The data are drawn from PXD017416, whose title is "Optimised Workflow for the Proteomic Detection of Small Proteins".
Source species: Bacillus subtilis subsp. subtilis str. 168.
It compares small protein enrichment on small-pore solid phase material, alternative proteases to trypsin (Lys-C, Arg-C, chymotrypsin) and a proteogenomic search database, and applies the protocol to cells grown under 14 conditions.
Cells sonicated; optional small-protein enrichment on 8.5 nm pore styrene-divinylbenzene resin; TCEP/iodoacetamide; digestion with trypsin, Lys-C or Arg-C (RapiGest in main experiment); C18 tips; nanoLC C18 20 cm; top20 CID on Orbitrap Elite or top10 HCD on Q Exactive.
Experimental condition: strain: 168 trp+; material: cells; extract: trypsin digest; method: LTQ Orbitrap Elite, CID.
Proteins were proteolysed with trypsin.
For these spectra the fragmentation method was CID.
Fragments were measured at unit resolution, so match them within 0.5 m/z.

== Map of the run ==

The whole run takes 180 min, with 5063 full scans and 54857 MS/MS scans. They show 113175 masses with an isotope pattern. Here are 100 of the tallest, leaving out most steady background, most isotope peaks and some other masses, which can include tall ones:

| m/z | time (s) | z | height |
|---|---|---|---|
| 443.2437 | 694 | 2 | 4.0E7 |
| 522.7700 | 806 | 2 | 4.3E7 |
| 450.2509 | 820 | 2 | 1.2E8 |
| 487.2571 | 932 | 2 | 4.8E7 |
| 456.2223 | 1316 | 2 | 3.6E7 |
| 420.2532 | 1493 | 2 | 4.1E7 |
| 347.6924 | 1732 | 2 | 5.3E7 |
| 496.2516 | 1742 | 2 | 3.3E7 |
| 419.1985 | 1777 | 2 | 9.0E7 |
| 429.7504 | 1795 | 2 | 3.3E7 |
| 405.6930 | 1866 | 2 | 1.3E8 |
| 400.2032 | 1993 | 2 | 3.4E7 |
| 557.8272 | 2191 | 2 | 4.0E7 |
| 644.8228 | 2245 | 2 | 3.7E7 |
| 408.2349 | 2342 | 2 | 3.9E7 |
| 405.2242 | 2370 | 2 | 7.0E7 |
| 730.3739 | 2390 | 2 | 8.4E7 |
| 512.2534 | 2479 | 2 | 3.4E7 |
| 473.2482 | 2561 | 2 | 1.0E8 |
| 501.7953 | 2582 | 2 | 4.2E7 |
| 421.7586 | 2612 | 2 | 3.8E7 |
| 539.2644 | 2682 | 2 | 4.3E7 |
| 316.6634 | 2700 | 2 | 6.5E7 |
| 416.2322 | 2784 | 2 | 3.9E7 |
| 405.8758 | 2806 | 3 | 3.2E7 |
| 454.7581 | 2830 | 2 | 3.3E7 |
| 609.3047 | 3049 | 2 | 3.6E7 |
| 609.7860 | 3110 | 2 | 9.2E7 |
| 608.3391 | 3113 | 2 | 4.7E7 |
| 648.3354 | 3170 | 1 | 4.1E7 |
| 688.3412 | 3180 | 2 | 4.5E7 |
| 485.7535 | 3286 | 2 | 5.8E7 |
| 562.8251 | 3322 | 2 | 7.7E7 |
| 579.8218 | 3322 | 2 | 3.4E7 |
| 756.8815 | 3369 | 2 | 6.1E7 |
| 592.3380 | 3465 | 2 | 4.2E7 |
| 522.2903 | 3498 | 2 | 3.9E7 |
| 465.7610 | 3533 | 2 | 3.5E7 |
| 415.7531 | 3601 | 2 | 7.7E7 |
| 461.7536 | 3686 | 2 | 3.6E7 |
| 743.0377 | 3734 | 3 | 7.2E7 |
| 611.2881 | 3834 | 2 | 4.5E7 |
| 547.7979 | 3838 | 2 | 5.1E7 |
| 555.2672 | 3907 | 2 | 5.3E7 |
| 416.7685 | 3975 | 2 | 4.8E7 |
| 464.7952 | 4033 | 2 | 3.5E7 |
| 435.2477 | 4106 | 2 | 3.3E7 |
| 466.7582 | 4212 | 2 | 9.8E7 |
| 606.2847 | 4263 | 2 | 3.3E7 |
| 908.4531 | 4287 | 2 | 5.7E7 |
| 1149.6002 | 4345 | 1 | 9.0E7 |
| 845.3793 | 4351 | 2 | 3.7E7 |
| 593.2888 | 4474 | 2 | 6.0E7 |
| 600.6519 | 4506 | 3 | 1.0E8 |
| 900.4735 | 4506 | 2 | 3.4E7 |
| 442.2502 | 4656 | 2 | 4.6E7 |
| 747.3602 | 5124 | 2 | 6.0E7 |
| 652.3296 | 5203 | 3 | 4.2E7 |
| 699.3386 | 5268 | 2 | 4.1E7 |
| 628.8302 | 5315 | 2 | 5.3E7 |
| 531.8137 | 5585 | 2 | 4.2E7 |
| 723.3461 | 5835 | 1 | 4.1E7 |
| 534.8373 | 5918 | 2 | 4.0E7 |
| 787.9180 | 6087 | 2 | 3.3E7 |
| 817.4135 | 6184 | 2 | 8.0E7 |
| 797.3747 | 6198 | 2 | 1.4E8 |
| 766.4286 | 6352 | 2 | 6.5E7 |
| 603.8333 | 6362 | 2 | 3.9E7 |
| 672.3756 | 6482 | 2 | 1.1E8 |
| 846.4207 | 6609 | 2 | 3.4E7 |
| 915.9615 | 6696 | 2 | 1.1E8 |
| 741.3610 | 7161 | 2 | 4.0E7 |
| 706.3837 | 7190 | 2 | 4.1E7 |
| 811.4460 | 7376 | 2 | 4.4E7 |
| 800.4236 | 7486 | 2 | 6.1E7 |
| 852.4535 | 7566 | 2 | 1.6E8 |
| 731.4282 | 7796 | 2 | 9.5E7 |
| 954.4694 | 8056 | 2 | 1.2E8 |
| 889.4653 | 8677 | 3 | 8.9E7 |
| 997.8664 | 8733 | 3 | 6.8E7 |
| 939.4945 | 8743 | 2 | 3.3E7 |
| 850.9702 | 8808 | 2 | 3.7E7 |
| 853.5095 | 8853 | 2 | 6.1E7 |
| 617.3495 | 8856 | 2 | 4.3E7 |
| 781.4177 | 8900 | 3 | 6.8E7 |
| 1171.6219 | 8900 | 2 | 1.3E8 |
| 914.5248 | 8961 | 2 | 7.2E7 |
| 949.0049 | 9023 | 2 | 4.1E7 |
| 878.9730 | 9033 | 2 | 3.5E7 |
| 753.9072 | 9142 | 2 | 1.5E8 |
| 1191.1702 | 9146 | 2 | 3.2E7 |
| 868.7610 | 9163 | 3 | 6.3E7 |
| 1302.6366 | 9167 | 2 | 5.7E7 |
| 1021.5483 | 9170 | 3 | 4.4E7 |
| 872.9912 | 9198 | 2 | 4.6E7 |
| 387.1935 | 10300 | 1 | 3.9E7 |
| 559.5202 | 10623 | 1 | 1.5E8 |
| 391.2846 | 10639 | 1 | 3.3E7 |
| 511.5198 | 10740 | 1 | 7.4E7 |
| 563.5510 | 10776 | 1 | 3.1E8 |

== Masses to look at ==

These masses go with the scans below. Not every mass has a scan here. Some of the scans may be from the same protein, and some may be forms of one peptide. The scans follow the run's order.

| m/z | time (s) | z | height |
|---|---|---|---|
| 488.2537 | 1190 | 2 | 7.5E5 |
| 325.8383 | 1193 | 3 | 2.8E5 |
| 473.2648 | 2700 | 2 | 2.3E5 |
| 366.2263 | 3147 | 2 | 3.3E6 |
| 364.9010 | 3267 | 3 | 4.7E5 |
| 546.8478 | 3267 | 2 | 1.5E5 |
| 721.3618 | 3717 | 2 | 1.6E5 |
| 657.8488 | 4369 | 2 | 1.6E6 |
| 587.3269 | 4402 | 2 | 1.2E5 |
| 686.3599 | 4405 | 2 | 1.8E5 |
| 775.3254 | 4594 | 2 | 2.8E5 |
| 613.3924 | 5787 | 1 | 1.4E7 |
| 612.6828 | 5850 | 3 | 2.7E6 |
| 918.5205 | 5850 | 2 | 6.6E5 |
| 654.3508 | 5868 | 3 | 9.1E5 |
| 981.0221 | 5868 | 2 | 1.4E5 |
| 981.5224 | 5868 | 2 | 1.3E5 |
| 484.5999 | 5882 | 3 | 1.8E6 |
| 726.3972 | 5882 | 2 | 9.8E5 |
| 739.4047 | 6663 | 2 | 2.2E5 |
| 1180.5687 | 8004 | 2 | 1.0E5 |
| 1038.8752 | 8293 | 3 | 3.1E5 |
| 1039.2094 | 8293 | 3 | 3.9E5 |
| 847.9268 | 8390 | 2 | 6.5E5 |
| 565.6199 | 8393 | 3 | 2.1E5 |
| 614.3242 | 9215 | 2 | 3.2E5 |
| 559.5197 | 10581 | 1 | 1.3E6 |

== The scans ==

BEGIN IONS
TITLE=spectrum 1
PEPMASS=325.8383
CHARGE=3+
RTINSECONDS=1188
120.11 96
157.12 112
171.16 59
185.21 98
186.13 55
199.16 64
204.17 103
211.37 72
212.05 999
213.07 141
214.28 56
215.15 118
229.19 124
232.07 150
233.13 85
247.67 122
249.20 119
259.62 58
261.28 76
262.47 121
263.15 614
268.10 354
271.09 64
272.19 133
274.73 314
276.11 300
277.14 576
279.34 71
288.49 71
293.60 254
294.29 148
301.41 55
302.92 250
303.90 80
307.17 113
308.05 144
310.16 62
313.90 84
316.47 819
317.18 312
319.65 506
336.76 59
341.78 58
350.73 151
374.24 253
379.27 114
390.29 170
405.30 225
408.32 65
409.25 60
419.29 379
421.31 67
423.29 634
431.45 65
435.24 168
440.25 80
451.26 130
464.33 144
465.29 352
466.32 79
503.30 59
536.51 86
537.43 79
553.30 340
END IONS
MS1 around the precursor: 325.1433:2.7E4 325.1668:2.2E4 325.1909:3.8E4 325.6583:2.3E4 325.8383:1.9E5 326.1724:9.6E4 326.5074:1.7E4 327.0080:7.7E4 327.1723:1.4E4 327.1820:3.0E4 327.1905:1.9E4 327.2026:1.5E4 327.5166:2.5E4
Best candidate: THGSGLFTR (85%)
Protein: Polyribonucleotide nucleotidyltransferase (pnp, P50849)
Identified fragments:
  276.11 y2
  423.29 y3
  536.51 y4
  440.25 b5
  553.30 b6
  277.14 b6(2+)
  350.73 b7(2+)
  157.12 y1-H2O
  268.10 a3
  120.11 Imm-F

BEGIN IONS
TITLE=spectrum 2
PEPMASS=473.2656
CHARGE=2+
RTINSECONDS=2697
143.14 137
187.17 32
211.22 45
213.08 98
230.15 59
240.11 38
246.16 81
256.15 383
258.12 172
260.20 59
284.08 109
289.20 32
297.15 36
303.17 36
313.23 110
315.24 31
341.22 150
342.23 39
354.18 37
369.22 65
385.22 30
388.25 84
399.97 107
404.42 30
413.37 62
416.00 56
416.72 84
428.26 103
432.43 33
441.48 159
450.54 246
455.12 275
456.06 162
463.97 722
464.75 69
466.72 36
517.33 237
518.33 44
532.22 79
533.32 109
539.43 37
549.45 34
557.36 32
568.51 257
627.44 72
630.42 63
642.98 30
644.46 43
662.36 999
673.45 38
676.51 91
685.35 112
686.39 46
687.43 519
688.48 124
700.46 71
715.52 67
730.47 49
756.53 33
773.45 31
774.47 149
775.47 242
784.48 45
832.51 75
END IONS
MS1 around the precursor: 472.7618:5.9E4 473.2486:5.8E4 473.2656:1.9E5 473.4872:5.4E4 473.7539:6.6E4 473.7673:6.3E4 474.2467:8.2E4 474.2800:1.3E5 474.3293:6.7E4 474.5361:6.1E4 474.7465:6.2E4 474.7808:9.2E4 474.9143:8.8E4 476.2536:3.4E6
Best candidate: (+57.02)-IIEETGVK (70%)
Protein: Polyribonucleotide nucleotidyltransferase (pnp, P50849), if the peptide is right
Identified fragments:
  246.16 y2
  303.17 y3
  533.32 y5
  662.36 y6
  775.47 y7
  388.25 y7(2+)
  284.08 b2
  413.37 b3
  700.46 b6
  644.46 y6-H2O
  143.14 a1
  256.15 a2
  385.22 a3
  463.97 precursor-H2O(2+)

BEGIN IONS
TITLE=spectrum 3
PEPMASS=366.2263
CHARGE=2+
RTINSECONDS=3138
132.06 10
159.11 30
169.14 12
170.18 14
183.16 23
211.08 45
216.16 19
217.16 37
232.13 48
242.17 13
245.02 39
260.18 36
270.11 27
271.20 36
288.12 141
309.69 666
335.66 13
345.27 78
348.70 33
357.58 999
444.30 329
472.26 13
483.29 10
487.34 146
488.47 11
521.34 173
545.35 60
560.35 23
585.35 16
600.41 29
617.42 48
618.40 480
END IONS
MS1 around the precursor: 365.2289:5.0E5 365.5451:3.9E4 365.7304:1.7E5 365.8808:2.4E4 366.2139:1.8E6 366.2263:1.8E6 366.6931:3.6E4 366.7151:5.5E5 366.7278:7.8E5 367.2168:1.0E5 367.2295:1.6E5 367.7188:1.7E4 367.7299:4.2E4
Best candidate: IPGGFIK (60%)
Protein: Polyribonucleotide nucleotidyltransferase (pnp, P50849), if the peptide is right
Identified fragments:
  260.18 y2
  521.34 y5
  618.40 y6
  309.69 y6(2+)
  211.08 b2
  472.26 b5
  585.35 b6
  600.41 y6-H2O
  183.16 a2
  444.30 a5
  357.58 precursor-H2O(2+)

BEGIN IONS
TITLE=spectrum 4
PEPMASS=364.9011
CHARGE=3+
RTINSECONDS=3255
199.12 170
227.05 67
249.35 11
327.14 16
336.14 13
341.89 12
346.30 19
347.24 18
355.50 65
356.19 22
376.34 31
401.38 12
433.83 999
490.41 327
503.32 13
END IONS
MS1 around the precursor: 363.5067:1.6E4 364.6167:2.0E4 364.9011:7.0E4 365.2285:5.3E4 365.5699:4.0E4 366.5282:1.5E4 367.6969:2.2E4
Best candidate: LIDRPIRPL (99%)
Protein: Polyribonucleotide nucleotidyltransferase (pnp, P50849)
Identified fragments:
  376.34 y6(2+)
  433.83 y7(2+)
  490.41 y8(2+)
  227.05 b2
  199.12 a2

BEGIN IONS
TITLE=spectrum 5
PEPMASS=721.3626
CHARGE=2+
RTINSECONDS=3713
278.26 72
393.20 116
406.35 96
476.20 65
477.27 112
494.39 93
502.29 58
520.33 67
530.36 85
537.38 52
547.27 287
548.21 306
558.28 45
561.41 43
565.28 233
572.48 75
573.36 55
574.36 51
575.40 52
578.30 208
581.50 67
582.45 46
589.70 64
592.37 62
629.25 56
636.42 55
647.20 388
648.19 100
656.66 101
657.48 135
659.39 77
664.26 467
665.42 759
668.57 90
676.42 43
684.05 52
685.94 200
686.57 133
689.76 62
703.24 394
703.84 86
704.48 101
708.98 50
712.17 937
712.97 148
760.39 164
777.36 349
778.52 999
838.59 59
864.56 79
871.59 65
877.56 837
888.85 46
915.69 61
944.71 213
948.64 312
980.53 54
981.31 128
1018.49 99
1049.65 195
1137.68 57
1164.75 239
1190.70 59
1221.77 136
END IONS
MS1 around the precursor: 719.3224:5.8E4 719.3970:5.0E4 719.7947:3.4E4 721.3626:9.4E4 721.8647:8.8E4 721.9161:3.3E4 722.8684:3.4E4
Best candidate: (+57.02)-YGDTAVLSTATASK (85%)
Protein: Polyribonucleotide nucleotidyltransferase (pnp, P50849)
Identified fragments:
  406.35 y4
  477.27 y5
  578.30 y6
  665.42 y7
  778.52 y8
  877.56 y9
  948.64 y10
  1049.65 y11
  1164.75 y12
  1221.77 y13
  278.26 b2
  393.20 b3
  494.39 b4
  565.28 b5
  664.26 b6
  777.36 b7
  864.56 b8
  1137.68 b11
  561.41 y6-NH3
  476.20 b4-H2O
  547.27 b5-H2O
  1018.49 b10-H2O
  1190.70 b12-H2O
  537.38 a5
  636.42 a6
  760.39 y8-H2O or b7-NH3
  712.17 precursor-H2O(2+)

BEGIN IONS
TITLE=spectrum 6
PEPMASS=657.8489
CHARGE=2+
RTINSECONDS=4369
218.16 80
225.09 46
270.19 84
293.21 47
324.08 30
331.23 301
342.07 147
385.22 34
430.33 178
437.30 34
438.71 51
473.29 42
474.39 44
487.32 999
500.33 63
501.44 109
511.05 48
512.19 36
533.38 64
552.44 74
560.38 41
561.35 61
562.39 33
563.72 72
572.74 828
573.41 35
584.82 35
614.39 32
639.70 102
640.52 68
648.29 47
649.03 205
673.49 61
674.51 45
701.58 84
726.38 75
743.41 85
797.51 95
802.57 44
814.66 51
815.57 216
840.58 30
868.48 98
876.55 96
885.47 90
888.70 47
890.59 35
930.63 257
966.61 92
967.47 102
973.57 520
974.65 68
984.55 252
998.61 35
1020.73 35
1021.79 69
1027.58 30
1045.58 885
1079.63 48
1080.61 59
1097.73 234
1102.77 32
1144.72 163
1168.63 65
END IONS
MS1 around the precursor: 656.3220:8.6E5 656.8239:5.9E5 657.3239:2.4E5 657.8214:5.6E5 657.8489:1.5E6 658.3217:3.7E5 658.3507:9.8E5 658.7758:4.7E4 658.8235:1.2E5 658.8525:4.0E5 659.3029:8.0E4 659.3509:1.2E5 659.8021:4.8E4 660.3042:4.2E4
Best candidate: GLVDDNEAAVIAK (99%)
Protein: Cytochrome c-551 (cccB, O34594)
Identified fragments:
  218.16 y2
  331.23 y3
  430.33 y4
  501.44 y5
  701.58 y7
  815.57 y8
  930.63 y9
  1045.58 y10
  1144.72 y11
  270.19 b3
  385.22 b4
  500.33 b5
  614.39 b6
  743.41 b7
  885.47 b9
  984.55 b10
  1097.73 b11
  1168.63 b12
  1027.58 y10-H2O
  726.38 b7-NH3
  868.48 b9-NH3
  966.61 b10-H2O
  967.47 b10-NH3
  1079.63 b11-H2O
  1080.61 b11-NH3
  572.74 y6 or y11(2+)
  797.51 b8-NH3 or y8-H2O
  649.03 precursor-H2O(2+)

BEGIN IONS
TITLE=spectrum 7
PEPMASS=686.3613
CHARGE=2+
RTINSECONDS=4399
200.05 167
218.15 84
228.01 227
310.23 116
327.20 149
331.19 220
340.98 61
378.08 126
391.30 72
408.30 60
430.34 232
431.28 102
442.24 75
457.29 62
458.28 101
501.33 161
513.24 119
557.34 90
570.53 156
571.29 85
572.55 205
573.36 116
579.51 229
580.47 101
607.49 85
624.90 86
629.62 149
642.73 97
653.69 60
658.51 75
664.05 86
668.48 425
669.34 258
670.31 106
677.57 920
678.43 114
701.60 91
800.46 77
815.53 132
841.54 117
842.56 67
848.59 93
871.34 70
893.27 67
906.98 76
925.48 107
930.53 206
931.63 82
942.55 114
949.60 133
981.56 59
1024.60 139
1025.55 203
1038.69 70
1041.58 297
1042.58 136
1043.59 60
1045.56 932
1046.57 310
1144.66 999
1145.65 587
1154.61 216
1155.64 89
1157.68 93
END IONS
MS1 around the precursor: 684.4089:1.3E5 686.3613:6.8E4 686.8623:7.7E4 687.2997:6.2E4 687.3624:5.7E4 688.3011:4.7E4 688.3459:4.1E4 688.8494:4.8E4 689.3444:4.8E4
Compared with scan 6, this peptide measures about 57.02 Da heavier. Recurring here: that scan's y3, y4, y5, y7, y8, y9, y10 and y11. Moved by the same mass: that scan's b3 to 327.20, b4 to 442.24, b5 to 557.34, b7 to 800.46, b9 to 942.55.
Best candidate: (+57.02)-GLVDDNEAAVIAK (80%)
Protein: Cytochrome c-551 (cccB, O34594), if the peptide is right
Identified fragments:
  218.15 y2
  331.19 y3
  430.34 y4
  501.33 y5
  572.55 y6
  701.60 y7
  815.53 y8
  408.30 y8(2+)
  930.53 y9
  1045.56 y10
  1144.66 y11
  629.62 y12(2+)
  327.20 b3
  442.24 b4
  557.34 b5
  800.46 b7
  871.34 b8
  942.55 b9
  1041.58 b10
  1154.61 b11
  925.48 b9-NH3
  677.57 precursor-H2O(2+)
  931.63 y9 13C
  1042.58 b10 13C
  1046.57 y10 13C
  1145.65 y11 13C
  1155.64 b11 13C

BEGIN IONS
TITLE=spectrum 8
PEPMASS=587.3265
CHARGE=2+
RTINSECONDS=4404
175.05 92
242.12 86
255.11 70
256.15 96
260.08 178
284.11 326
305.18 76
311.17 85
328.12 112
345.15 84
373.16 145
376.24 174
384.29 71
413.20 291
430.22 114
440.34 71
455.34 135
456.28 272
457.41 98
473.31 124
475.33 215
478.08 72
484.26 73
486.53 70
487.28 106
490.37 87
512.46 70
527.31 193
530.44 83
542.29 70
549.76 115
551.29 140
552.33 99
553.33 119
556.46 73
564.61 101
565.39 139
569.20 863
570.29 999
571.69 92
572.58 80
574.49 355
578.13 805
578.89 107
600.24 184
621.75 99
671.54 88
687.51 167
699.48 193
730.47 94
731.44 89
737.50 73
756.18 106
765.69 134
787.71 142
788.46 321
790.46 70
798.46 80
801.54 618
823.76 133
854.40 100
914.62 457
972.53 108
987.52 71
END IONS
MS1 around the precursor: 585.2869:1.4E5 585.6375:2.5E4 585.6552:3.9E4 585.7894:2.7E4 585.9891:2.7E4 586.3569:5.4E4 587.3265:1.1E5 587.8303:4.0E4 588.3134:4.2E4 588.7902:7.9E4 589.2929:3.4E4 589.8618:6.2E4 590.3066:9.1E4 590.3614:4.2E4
Best candidate: (+57.02)-SDINLVVAGTK (65%)
Protein: Polyribonucleotide nucleotidyltransferase (pnp, P50849), if the peptide is right
Identified fragments:
  305.18 y3
  376.24 y4
  475.33 y5
  574.49 y6
  687.51 y7
  801.54 y8
  914.62 y9
  260.08 b2
  373.16 b3
  487.28 b4
  600.24 b5
  699.48 b6
  798.46 b7
  556.46 y6-H2O
  242.12 b2-H2O
  345.15 a3
  578.13 precursor-H2O(2+)

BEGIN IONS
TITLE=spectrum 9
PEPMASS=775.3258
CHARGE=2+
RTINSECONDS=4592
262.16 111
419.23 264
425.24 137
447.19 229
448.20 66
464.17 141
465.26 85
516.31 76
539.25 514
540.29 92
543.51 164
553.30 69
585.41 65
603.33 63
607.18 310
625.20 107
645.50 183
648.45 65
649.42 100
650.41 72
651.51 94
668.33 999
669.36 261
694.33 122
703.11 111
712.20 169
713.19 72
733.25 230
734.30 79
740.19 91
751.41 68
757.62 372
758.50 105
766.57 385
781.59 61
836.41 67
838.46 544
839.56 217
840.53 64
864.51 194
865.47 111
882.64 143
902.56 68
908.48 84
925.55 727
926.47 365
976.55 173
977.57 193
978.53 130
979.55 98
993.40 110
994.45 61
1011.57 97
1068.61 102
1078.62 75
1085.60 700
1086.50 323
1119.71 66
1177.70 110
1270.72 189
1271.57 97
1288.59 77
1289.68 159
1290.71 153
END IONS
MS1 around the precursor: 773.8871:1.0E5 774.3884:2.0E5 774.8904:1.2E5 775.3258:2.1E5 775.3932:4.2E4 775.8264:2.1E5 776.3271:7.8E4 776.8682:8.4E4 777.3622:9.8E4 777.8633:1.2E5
Best candidate: EMGFC(+57.02)SGIENYSR (99%)
Protein: UvrABC system protein B (uvrB, P37954)
Identified fragments:
  262.16 y2
  425.24 y3
  539.25 y4
  668.33 y5
  781.59 y6
  838.46 y7
  925.55 y8
  1085.60 y9
  543.51 y9(2+)
  1289.68 y11
  645.50 y11(2+)
  625.20 b5
  712.20 b6
  882.64 b8
  1011.57 b9
  1288.59 b11
  908.48 y8-NH3
  1068.61 y9-NH3
  447.19 b4-H2O
  607.18 b5-H2O
  694.33 b6-H2O
  751.41 b7-H2O
  864.51 b8-H2O
  993.40 b9-H2O
  766.57 precursor-H2O(2+)
  448.20 b4-H2O 13C
  540.29 y4 13C
  669.36 y5 13C
  713.19 b6 13C
  839.56 y7 13C
  865.47 b8-H2O 13C
  926.47 y8 13C
  994.45 b9-H2O 13C
  1086.50 y9 13C
  1290.71 y11 13C

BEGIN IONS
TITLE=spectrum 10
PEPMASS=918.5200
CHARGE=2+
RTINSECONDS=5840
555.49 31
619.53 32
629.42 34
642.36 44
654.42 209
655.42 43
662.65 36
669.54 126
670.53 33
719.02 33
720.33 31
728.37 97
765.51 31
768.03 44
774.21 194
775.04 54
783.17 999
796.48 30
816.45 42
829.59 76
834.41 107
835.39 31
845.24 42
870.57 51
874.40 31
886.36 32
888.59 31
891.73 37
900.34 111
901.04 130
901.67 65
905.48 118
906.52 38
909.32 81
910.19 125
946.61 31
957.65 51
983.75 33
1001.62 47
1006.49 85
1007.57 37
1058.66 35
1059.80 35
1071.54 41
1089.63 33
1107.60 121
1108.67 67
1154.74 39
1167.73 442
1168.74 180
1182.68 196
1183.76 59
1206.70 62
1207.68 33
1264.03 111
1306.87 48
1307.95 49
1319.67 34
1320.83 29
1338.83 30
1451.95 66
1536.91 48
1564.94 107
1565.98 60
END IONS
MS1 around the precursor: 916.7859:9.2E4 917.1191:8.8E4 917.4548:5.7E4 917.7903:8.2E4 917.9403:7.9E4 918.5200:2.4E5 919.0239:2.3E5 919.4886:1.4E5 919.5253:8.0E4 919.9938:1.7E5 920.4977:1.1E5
Best candidate: GVDQIRPLSSEVGLLPR (99%)
Protein: Polyribonucleotide nucleotidyltransferase (pnp, P50849)
Identified fragments:
  555.49 y5
  654.42 y6
  870.57 y8
  957.65 y9
  1167.73 y11
  662.65 y12(2+)
  719.02 y13(2+)
  669.54 b6
  1182.68 b11
  1338.83 b13
  1451.95 b14
  765.51 y7-H2O
  1306.87 y12-NH3
  1536.91 a15
  774.21 y14-H2O(2+) or b15-H2O(2+)
  783.17 y14(2+) or b15(2+)
  1564.94 y14 or b15
  909.32 precursor-H2O(2+)
  655.42 y6 13C
  670.53 b6 13C
  1168.74 y11 13C
  1183.76 b11 13C
  1307.95 y12-NH3 13C

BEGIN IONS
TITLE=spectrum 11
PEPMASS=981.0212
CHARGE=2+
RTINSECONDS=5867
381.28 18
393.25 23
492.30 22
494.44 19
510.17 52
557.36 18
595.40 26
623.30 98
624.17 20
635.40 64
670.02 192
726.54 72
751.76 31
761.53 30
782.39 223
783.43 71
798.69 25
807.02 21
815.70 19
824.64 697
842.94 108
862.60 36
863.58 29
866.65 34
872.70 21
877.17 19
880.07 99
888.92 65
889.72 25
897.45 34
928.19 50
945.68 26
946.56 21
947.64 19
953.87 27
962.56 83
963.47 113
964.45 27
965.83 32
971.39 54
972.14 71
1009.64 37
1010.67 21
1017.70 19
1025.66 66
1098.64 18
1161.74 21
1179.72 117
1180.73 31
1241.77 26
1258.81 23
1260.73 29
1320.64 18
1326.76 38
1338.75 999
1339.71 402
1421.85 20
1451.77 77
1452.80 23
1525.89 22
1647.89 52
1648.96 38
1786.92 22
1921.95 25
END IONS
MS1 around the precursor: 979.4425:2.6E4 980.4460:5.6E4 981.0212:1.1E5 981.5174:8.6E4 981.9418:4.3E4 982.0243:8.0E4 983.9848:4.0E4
Best candidate: ALEPVIPSEKDFPYTVR (99%)
Protein: Polyribonucleotide nucleotidyltransferase (pnp, P50849)
Identified fragments:
  635.40 y5
  782.39 y6
  897.45 y7
  1025.66 y8
  1241.77 y10
  1338.75 y11
  670.02 y11(2+)
  1451.77 y12
  726.54 y12(2+)
  1647.89 y14
  824.64 y14(2+)
  888.92 y15(2+)
  945.68 y16(2+)
  510.17 b5
  623.30 b6
  1179.72 b11
  1326.76 b12
  1786.92 b16
  1320.64 y11-H2O
  880.07 y15-H2O(2+)
  393.25 b4-H2O
  492.30 b5-H2O
  1161.74 b11-H2O
  595.40 a6
  972.14 precursor-H2O(2+)
  624.17 b6 13C
  783.43 y6 13C
  1180.73 b11 13C
  1339.71 y11 13C
  1452.80 y12 13C
  1648.96 y14 13C

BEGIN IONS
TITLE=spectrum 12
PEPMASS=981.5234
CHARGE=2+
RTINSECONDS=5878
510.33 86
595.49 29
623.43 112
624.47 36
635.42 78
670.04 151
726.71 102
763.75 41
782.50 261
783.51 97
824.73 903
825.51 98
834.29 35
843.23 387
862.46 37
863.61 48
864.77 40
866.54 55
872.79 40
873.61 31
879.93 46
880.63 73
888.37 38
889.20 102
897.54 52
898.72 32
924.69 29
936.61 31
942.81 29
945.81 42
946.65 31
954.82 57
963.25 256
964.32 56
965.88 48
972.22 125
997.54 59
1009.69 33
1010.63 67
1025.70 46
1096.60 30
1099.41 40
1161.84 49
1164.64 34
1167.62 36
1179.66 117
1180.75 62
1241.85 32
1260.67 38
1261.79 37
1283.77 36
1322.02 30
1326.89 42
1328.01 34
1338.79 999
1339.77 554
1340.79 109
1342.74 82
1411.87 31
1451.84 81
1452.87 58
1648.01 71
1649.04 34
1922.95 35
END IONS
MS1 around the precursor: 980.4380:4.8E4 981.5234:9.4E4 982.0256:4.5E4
Best candidate: ALEPVIPSEKDFPYTVR via the M+1 peak (99%)
Protein: Polyribonucleotide nucleotidyltransferase (pnp, P50849)
Identified fragments:
  635.42 y5
  782.50 y6
  897.54 y7
  1025.70 y8
  1338.79 y11
  670.04 y11(2+)
  1451.84 y12
  726.71 y12(2+)
  1648.01 y14
  824.73 y14(2+)
  889.20 y15(2+)
  945.81 y16(2+)
  510.33 b5
  623.43 b6
  936.61 b9
  1179.66 b11
  1326.89 b12
  595.49 a6
  972.22 precursor-H2O(2+)
  624.47 b6 13C
  783.51 y6 13C
  898.72 y7 13C
  1180.75 b11 13C
  1328.01 b12 13C
  1339.77 y11 13C
  1452.87 y12 13C
  1649.04 y14 13C

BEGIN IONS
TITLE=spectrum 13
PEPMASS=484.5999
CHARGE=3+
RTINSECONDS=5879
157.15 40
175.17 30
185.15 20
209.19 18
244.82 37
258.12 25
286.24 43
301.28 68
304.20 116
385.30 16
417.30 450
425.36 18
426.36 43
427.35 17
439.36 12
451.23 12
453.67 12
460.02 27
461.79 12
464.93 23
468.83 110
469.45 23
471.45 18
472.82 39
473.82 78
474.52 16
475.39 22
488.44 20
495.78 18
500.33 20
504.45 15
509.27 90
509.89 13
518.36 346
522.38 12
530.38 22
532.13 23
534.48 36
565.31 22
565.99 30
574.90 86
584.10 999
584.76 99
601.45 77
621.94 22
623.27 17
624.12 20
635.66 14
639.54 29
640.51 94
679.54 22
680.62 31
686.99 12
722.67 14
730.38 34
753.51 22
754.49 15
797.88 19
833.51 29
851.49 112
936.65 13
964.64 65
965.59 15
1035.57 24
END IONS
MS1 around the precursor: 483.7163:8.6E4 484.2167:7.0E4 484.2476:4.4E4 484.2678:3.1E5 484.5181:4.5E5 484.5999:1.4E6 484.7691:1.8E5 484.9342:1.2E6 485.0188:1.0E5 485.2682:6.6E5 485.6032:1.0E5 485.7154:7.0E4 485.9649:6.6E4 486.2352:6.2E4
Best candidate: DGLVHISELALER (99%)
Protein: Polyribonucleotide nucleotidyltransferase (pnp, P50849)
Identified fragments:
  175.17 y1
  304.20 y2
  417.30 y3
  488.44 y4
  244.82 y4(2+)
  601.45 y5
  301.28 y5(2+)
  730.38 y6
  534.48 y9(2+)
  584.10 y10(2+)
  640.51 y11(2+)
  851.49 b8
  426.36 b8(2+)
  964.64 b9
  1035.57 b10
  518.36 b10(2+)
  639.54 b12(2+)
  157.15 y1-H2O
  833.51 b8-H2O
  473.82 b9-H2O(2+)
  509.27 b10-H2O(2+)
  565.99 b11-H2O(2+)
  258.12 a3
  574.90 b11(2+) or y10-H2O(2+)
  965.59 b9 13C

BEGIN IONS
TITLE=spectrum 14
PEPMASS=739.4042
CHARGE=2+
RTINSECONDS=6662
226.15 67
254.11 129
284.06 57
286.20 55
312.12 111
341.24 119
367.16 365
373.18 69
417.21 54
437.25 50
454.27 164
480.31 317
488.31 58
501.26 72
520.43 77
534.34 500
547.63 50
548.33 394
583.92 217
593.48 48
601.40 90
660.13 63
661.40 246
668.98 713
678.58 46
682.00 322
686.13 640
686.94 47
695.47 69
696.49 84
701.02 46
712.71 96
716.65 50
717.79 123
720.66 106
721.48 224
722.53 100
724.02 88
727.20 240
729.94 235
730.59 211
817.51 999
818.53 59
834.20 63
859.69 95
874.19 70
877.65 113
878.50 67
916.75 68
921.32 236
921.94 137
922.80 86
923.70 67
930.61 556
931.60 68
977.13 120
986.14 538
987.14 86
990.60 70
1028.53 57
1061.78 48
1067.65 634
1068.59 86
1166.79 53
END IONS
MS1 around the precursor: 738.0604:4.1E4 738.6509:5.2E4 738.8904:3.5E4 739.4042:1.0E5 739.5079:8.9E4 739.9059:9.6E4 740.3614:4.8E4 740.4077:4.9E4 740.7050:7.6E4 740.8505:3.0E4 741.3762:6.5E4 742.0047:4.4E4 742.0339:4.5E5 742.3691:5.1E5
Against scan 13, this peptide measures about 26.02 Da heavier. Shared peaks include scan 13's y3, y4, y5, y9(2+) and y10(2+). Shifted by that mass: that scan's b9 to 990.60.
Best candidate: (+26.02)-DGLVHISELALER (65%)
Protein: Polyribonucleotide nucleotidyltransferase (pnp, P50849), if the peptide is right
Identified fragments:
  417.21 y3
  488.31 y4
  601.40 y5
  817.51 y7
  930.61 y8
  1067.65 y9
  534.34 y9(2+)
  1166.79 y10
  583.92 y10(2+)
  668.98 y12(2+)
  312.12 b3
  548.33 b5
  661.40 b6
  990.60 b9
  286.20 y2-H2O
  520.43 a5
  818.53 y7 13C
  931.60 y8 13C
  1068.59 y9 13C

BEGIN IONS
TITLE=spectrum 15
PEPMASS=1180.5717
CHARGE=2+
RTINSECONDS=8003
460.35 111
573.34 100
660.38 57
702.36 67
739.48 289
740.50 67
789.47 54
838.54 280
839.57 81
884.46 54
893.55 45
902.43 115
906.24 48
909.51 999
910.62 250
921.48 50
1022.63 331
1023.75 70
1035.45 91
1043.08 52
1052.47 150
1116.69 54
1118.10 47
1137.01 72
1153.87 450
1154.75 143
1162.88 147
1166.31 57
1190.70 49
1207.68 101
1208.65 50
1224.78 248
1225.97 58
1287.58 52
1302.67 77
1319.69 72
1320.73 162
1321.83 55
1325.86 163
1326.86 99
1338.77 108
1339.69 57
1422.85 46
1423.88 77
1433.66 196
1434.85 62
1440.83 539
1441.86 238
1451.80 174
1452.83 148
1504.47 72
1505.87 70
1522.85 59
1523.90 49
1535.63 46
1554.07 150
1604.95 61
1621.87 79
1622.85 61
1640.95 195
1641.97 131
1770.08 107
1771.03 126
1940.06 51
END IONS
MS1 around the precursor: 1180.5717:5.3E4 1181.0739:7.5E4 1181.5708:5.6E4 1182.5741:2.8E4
Best candidate: EQYGLESIDTAMIAVNESYVK (99%)
Protein: Molybdopterin synthase sulfur carrier subunit (moaD, O31706)
Identified fragments:
  739.48 y6
  838.54 y7
  909.51 y8
  1022.63 y9
  1153.87 y10
  1224.78 y11
  1325.86 y12
  1440.83 y13
  1554.07 y14
  1640.95 y15
  1770.08 y16
  1940.06 y18
  1052.47 y19(2+)
  1035.45 b9
  1207.68 b11
  1338.77 b12
  1451.80 b13
  1522.85 b14
  1621.87 b15
  1422.85 y13-H2O
  460.35 b4-H2O
  573.34 b5-H2O
  702.36 b6-H2O
  789.47 b7-H2O
  902.43 b8-H2O
  1190.70 b11-NH3
  1320.73 b12-H2O
  1433.66 b13-H2O
  1505.87 b14-NH3
  1604.95 b15-NH3
  740.50 y6 13C
  839.57 y7 13C
  910.62 y8 13C
  1023.75 y9 13C
  1154.75 y10 13C
  1208.65 b11 13C
  1225.97 y11 13C
  1326.86 y12 13C
  1339.69 b12 13C
  1441.86 y13 13C
  1452.83 b13 13C
  1523.90 b14 13C
  1641.97 y15 13C
  1771.03 y16 13C

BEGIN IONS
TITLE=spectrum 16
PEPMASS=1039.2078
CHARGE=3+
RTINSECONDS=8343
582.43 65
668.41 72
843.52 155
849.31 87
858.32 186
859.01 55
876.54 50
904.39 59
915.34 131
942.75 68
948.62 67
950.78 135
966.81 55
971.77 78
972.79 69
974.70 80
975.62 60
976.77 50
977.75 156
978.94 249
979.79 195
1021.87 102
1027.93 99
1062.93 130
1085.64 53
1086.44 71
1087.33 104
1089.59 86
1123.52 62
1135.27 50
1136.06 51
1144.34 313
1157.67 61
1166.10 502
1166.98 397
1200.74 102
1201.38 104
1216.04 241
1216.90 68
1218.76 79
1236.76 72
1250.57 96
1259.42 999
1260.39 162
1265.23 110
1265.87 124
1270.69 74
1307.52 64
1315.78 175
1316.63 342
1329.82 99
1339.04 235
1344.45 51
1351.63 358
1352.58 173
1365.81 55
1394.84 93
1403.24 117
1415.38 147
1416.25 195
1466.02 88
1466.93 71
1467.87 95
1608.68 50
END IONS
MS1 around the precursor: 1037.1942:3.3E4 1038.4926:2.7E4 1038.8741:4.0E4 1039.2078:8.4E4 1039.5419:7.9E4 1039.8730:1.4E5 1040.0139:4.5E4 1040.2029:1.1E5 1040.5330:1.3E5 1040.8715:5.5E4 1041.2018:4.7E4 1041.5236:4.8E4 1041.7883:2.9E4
Best candidate: GQTQALSVC(+57.02)TLGALGDVQ(+0.98)ILDGLGVEESKR (65%)
Protein: Polyribonucleotide nucleotidyltransferase (pnp, P50849), if the peptide is right
Identified fragments:
  974.70 y9
  1089.59 y10
  858.32 y16(2+)
  915.34 y17(2+)
  950.78 y18(2+)
  978.94 y19(2+)
  1166.10 y22(2+)
  1216.04 y23(2+)
  1259.42 y24(2+)
  1351.63 y26(2+)
  1415.38 y27(2+)
  1466.02 y28(2+)
  977.75 y28(3+)
  582.43 b6-NH3
  668.41 b7-H2O
  1270.69 b13-NH3
  948.62 b19-H2O(2+)
  1315.78 y12 or y25(2+)
  975.62 y9 13C

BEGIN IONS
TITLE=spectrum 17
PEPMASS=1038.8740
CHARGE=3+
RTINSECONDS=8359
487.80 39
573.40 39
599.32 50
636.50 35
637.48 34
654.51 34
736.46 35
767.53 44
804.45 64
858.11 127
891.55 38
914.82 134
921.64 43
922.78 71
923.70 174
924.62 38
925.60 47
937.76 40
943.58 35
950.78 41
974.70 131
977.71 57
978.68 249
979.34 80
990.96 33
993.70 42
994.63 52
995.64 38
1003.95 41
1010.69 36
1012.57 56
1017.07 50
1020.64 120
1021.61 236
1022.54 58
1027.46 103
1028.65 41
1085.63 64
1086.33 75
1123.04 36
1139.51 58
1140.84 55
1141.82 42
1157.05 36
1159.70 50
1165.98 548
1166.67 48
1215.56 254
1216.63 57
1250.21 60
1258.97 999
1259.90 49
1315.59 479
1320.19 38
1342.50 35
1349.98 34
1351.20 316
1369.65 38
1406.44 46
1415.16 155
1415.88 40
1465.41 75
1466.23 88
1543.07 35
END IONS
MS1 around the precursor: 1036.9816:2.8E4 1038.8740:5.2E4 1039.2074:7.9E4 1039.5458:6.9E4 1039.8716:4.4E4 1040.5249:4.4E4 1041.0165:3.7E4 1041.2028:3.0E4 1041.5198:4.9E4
Best candidate: GQTQALSVC(+57.02)TLGALGDVQILDGLGVEESKR (99%)
Protein: Polyribonucleotide nucleotidyltransferase (pnp, P50849)
Identified fragments:
  804.45 y7
  974.70 y9
  1543.07 y14
  858.11 y16(2+)
  914.82 y17(2+)
  978.68 y19(2+)
  1085.63 y21(2+)
  1165.98 y22(2+)
  1215.56 y23(2+)
  1258.97 y24(2+)
  1351.20 y26(2+)
  1415.16 y27(2+)
  1465.41 y28(2+)
  599.32 b6
  1159.70 b11
  1315.59 y12 or y25(2+)

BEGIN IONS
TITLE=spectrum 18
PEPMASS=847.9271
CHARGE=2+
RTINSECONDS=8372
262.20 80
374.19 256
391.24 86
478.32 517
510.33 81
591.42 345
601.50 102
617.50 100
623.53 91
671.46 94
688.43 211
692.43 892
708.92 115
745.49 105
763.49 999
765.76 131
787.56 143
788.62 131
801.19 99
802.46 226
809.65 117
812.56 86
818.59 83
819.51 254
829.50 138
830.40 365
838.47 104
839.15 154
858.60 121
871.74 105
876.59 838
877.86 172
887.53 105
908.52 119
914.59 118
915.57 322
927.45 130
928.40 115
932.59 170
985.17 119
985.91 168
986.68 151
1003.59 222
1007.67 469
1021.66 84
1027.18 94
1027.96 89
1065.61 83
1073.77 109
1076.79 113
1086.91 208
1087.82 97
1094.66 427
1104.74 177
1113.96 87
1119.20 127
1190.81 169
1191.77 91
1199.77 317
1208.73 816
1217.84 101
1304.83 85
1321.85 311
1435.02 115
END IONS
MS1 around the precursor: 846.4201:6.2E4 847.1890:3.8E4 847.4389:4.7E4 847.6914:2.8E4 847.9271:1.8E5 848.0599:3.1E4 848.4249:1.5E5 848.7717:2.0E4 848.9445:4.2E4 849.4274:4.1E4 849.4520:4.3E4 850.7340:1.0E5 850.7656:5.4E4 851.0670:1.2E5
Best candidate: MEILNSMLATLSESR (99%)
Protein: Polyribonucleotide nucleotidyltransferase (pnp, P50849)
Identified fragments:
  262.20 y2
  391.24 y3
  478.32 y4
  591.42 y5
  692.43 y6
  763.49 y7
  876.59 y8
  1007.67 y9
  1094.66 y10
  1208.73 y11
  1321.85 y12
  374.19 b3
  601.50 b5
  688.43 b6
  819.51 b7
  932.59 b8
  1003.59 b9
  1104.74 b10
  1217.84 b11
  1304.83 b12
  745.49 y7-H2O
  858.60 y8-H2O
  671.46 b6-NH3
  802.46 b7-NH3
  914.59 b8-H2O
  915.57 b8-NH3
  1199.77 b11-H2O
  839.15 precursor-H2O(2+)

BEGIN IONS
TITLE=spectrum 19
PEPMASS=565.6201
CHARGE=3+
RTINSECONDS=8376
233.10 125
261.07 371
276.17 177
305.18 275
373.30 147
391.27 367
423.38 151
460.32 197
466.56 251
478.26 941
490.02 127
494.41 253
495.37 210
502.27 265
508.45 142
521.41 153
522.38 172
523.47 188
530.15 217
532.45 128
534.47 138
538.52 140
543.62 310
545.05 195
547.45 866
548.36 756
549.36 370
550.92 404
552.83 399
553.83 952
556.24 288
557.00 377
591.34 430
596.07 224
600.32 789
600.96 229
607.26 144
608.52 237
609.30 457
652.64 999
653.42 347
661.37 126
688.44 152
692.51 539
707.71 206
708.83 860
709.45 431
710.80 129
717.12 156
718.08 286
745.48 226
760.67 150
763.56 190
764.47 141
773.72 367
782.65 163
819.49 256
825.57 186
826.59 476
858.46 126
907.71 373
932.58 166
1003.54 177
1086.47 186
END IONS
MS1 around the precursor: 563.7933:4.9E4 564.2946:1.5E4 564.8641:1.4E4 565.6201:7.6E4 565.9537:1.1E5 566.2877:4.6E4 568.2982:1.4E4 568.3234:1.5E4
The same neutral mass as scan 18, in a different charge state and at about the same time. The peaks in common include scan 18's b7, b8, b9, y3, y4, y5, y6 and y7.
Best candidate: MEILNSMLATLSESR (99%)
Protein: Polyribonucleotide nucleotidyltransferase (pnp, P50849)
Identified fragments:
  391.27 y3
  478.26 y4
  591.34 y5
  692.51 y6
  763.56 y7
  661.37 y12(2+)
  718.08 y13(2+)
  782.65 y14(2+)
  261.07 b2
  688.44 b6
  819.49 b7
  932.58 b8
  1003.54 b9
  502.27 b9(2+)
  552.83 b10(2+)
  609.30 b11(2+)
  858.46 y8-H2O
  600.32 b11-H2O(2+)
  233.10 a2
  373.30 y7-H2O(2+) or y3-H2O

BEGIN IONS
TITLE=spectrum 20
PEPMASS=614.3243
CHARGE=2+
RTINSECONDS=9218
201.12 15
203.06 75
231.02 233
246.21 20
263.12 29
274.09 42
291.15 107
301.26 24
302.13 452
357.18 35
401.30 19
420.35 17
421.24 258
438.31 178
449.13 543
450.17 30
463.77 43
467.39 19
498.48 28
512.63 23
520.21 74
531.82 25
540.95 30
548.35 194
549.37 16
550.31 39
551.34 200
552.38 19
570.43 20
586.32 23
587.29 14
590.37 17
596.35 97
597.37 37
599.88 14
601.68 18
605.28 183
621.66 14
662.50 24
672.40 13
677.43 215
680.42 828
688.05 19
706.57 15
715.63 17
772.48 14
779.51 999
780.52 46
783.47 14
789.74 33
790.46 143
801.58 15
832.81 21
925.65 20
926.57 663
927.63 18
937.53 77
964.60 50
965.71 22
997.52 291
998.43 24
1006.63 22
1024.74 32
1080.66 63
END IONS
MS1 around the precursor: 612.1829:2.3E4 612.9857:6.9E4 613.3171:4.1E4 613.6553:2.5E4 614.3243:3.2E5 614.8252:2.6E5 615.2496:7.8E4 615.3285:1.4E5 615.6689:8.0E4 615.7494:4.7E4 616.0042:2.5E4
Best candidate: no peptide assigned

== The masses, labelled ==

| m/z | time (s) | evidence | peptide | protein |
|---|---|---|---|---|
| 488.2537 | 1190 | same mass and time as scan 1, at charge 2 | THGSGLFTR | pnp |
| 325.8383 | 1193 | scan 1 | THGSGLFTR | pnp |
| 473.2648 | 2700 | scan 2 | (+57.02)-IIEETGVK (uncertain) | pnp, if the peptide is right |
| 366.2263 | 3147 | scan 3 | IPGGFIK (uncertain) | pnp, if the peptide is right |
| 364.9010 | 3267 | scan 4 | LIDRPIRPL | pnp |
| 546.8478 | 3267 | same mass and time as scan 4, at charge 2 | LIDRPIRPL | pnp |
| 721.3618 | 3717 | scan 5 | (+57.02)-YGDTAVLSTATASK | pnp |
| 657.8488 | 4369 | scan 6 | GLVDDNEAAVIAK | cccB |
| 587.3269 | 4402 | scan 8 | (+57.02)-SDINLVVAGTK (uncertain) | pnp, if the peptide is right |
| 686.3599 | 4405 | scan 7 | (+57.02)-GLVDDNEAAVIAK (uncertain) | cccB, if the peptide is right |
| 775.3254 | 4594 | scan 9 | EMGFC(+57.02)SGIENYSR | uvrB |
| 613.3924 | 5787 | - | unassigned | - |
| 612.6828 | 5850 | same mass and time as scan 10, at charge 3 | GVDQIRPLSSEVGLLPR | pnp |
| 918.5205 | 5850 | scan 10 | GVDQIRPLSSEVGLLPR | pnp |
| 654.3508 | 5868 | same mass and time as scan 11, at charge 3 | ALEPVIPSEKDFPYTVR | pnp |
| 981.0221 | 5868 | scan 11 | ALEPVIPSEKDFPYTVR | pnp |
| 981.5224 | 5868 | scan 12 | ALEPVIPSEKDFPYTVR via the M+1 peak | pnp |
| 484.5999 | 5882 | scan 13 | DGLVHISELALER | pnp |
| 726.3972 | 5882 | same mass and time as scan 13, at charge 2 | DGLVHISELALER | pnp |
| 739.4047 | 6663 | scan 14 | (+26.02)-DGLVHISELALER (uncertain) | pnp, if the peptide is right |
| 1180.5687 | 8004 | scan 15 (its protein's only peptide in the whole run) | EQYGLESIDTAMIAVNESYVK | moaD (rests on one peptide) |
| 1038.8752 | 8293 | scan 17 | GQTQALSVC(+57.02)TLGALGDVQILDGLGVEESKR | pnp |
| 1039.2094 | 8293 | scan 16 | GQTQALSVC(+57.02)TLGALGDVQ(+0.98)ILDGLGVEESKR (uncertain) | pnp, if the peptide is right |
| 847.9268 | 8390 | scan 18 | MEILNSMLATLSESR | pnp |
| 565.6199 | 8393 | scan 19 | MEILNSMLATLSESR | pnp |
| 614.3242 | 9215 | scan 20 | unassigned | - |
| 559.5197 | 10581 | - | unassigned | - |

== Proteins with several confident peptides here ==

- Scans 1, 4, 5, 10, 11, 12, 13, 17, 18 and 19: 8 peptides of Polyribonucleotide nucleotidyltransferase (pnp, P50849). These scans cover residues 36-49, 94-102, 321-376, 411-427, 532-546 and 647-659 of its 705 residues. Scans 2, 3, 8, 14 and 16 may belong here too.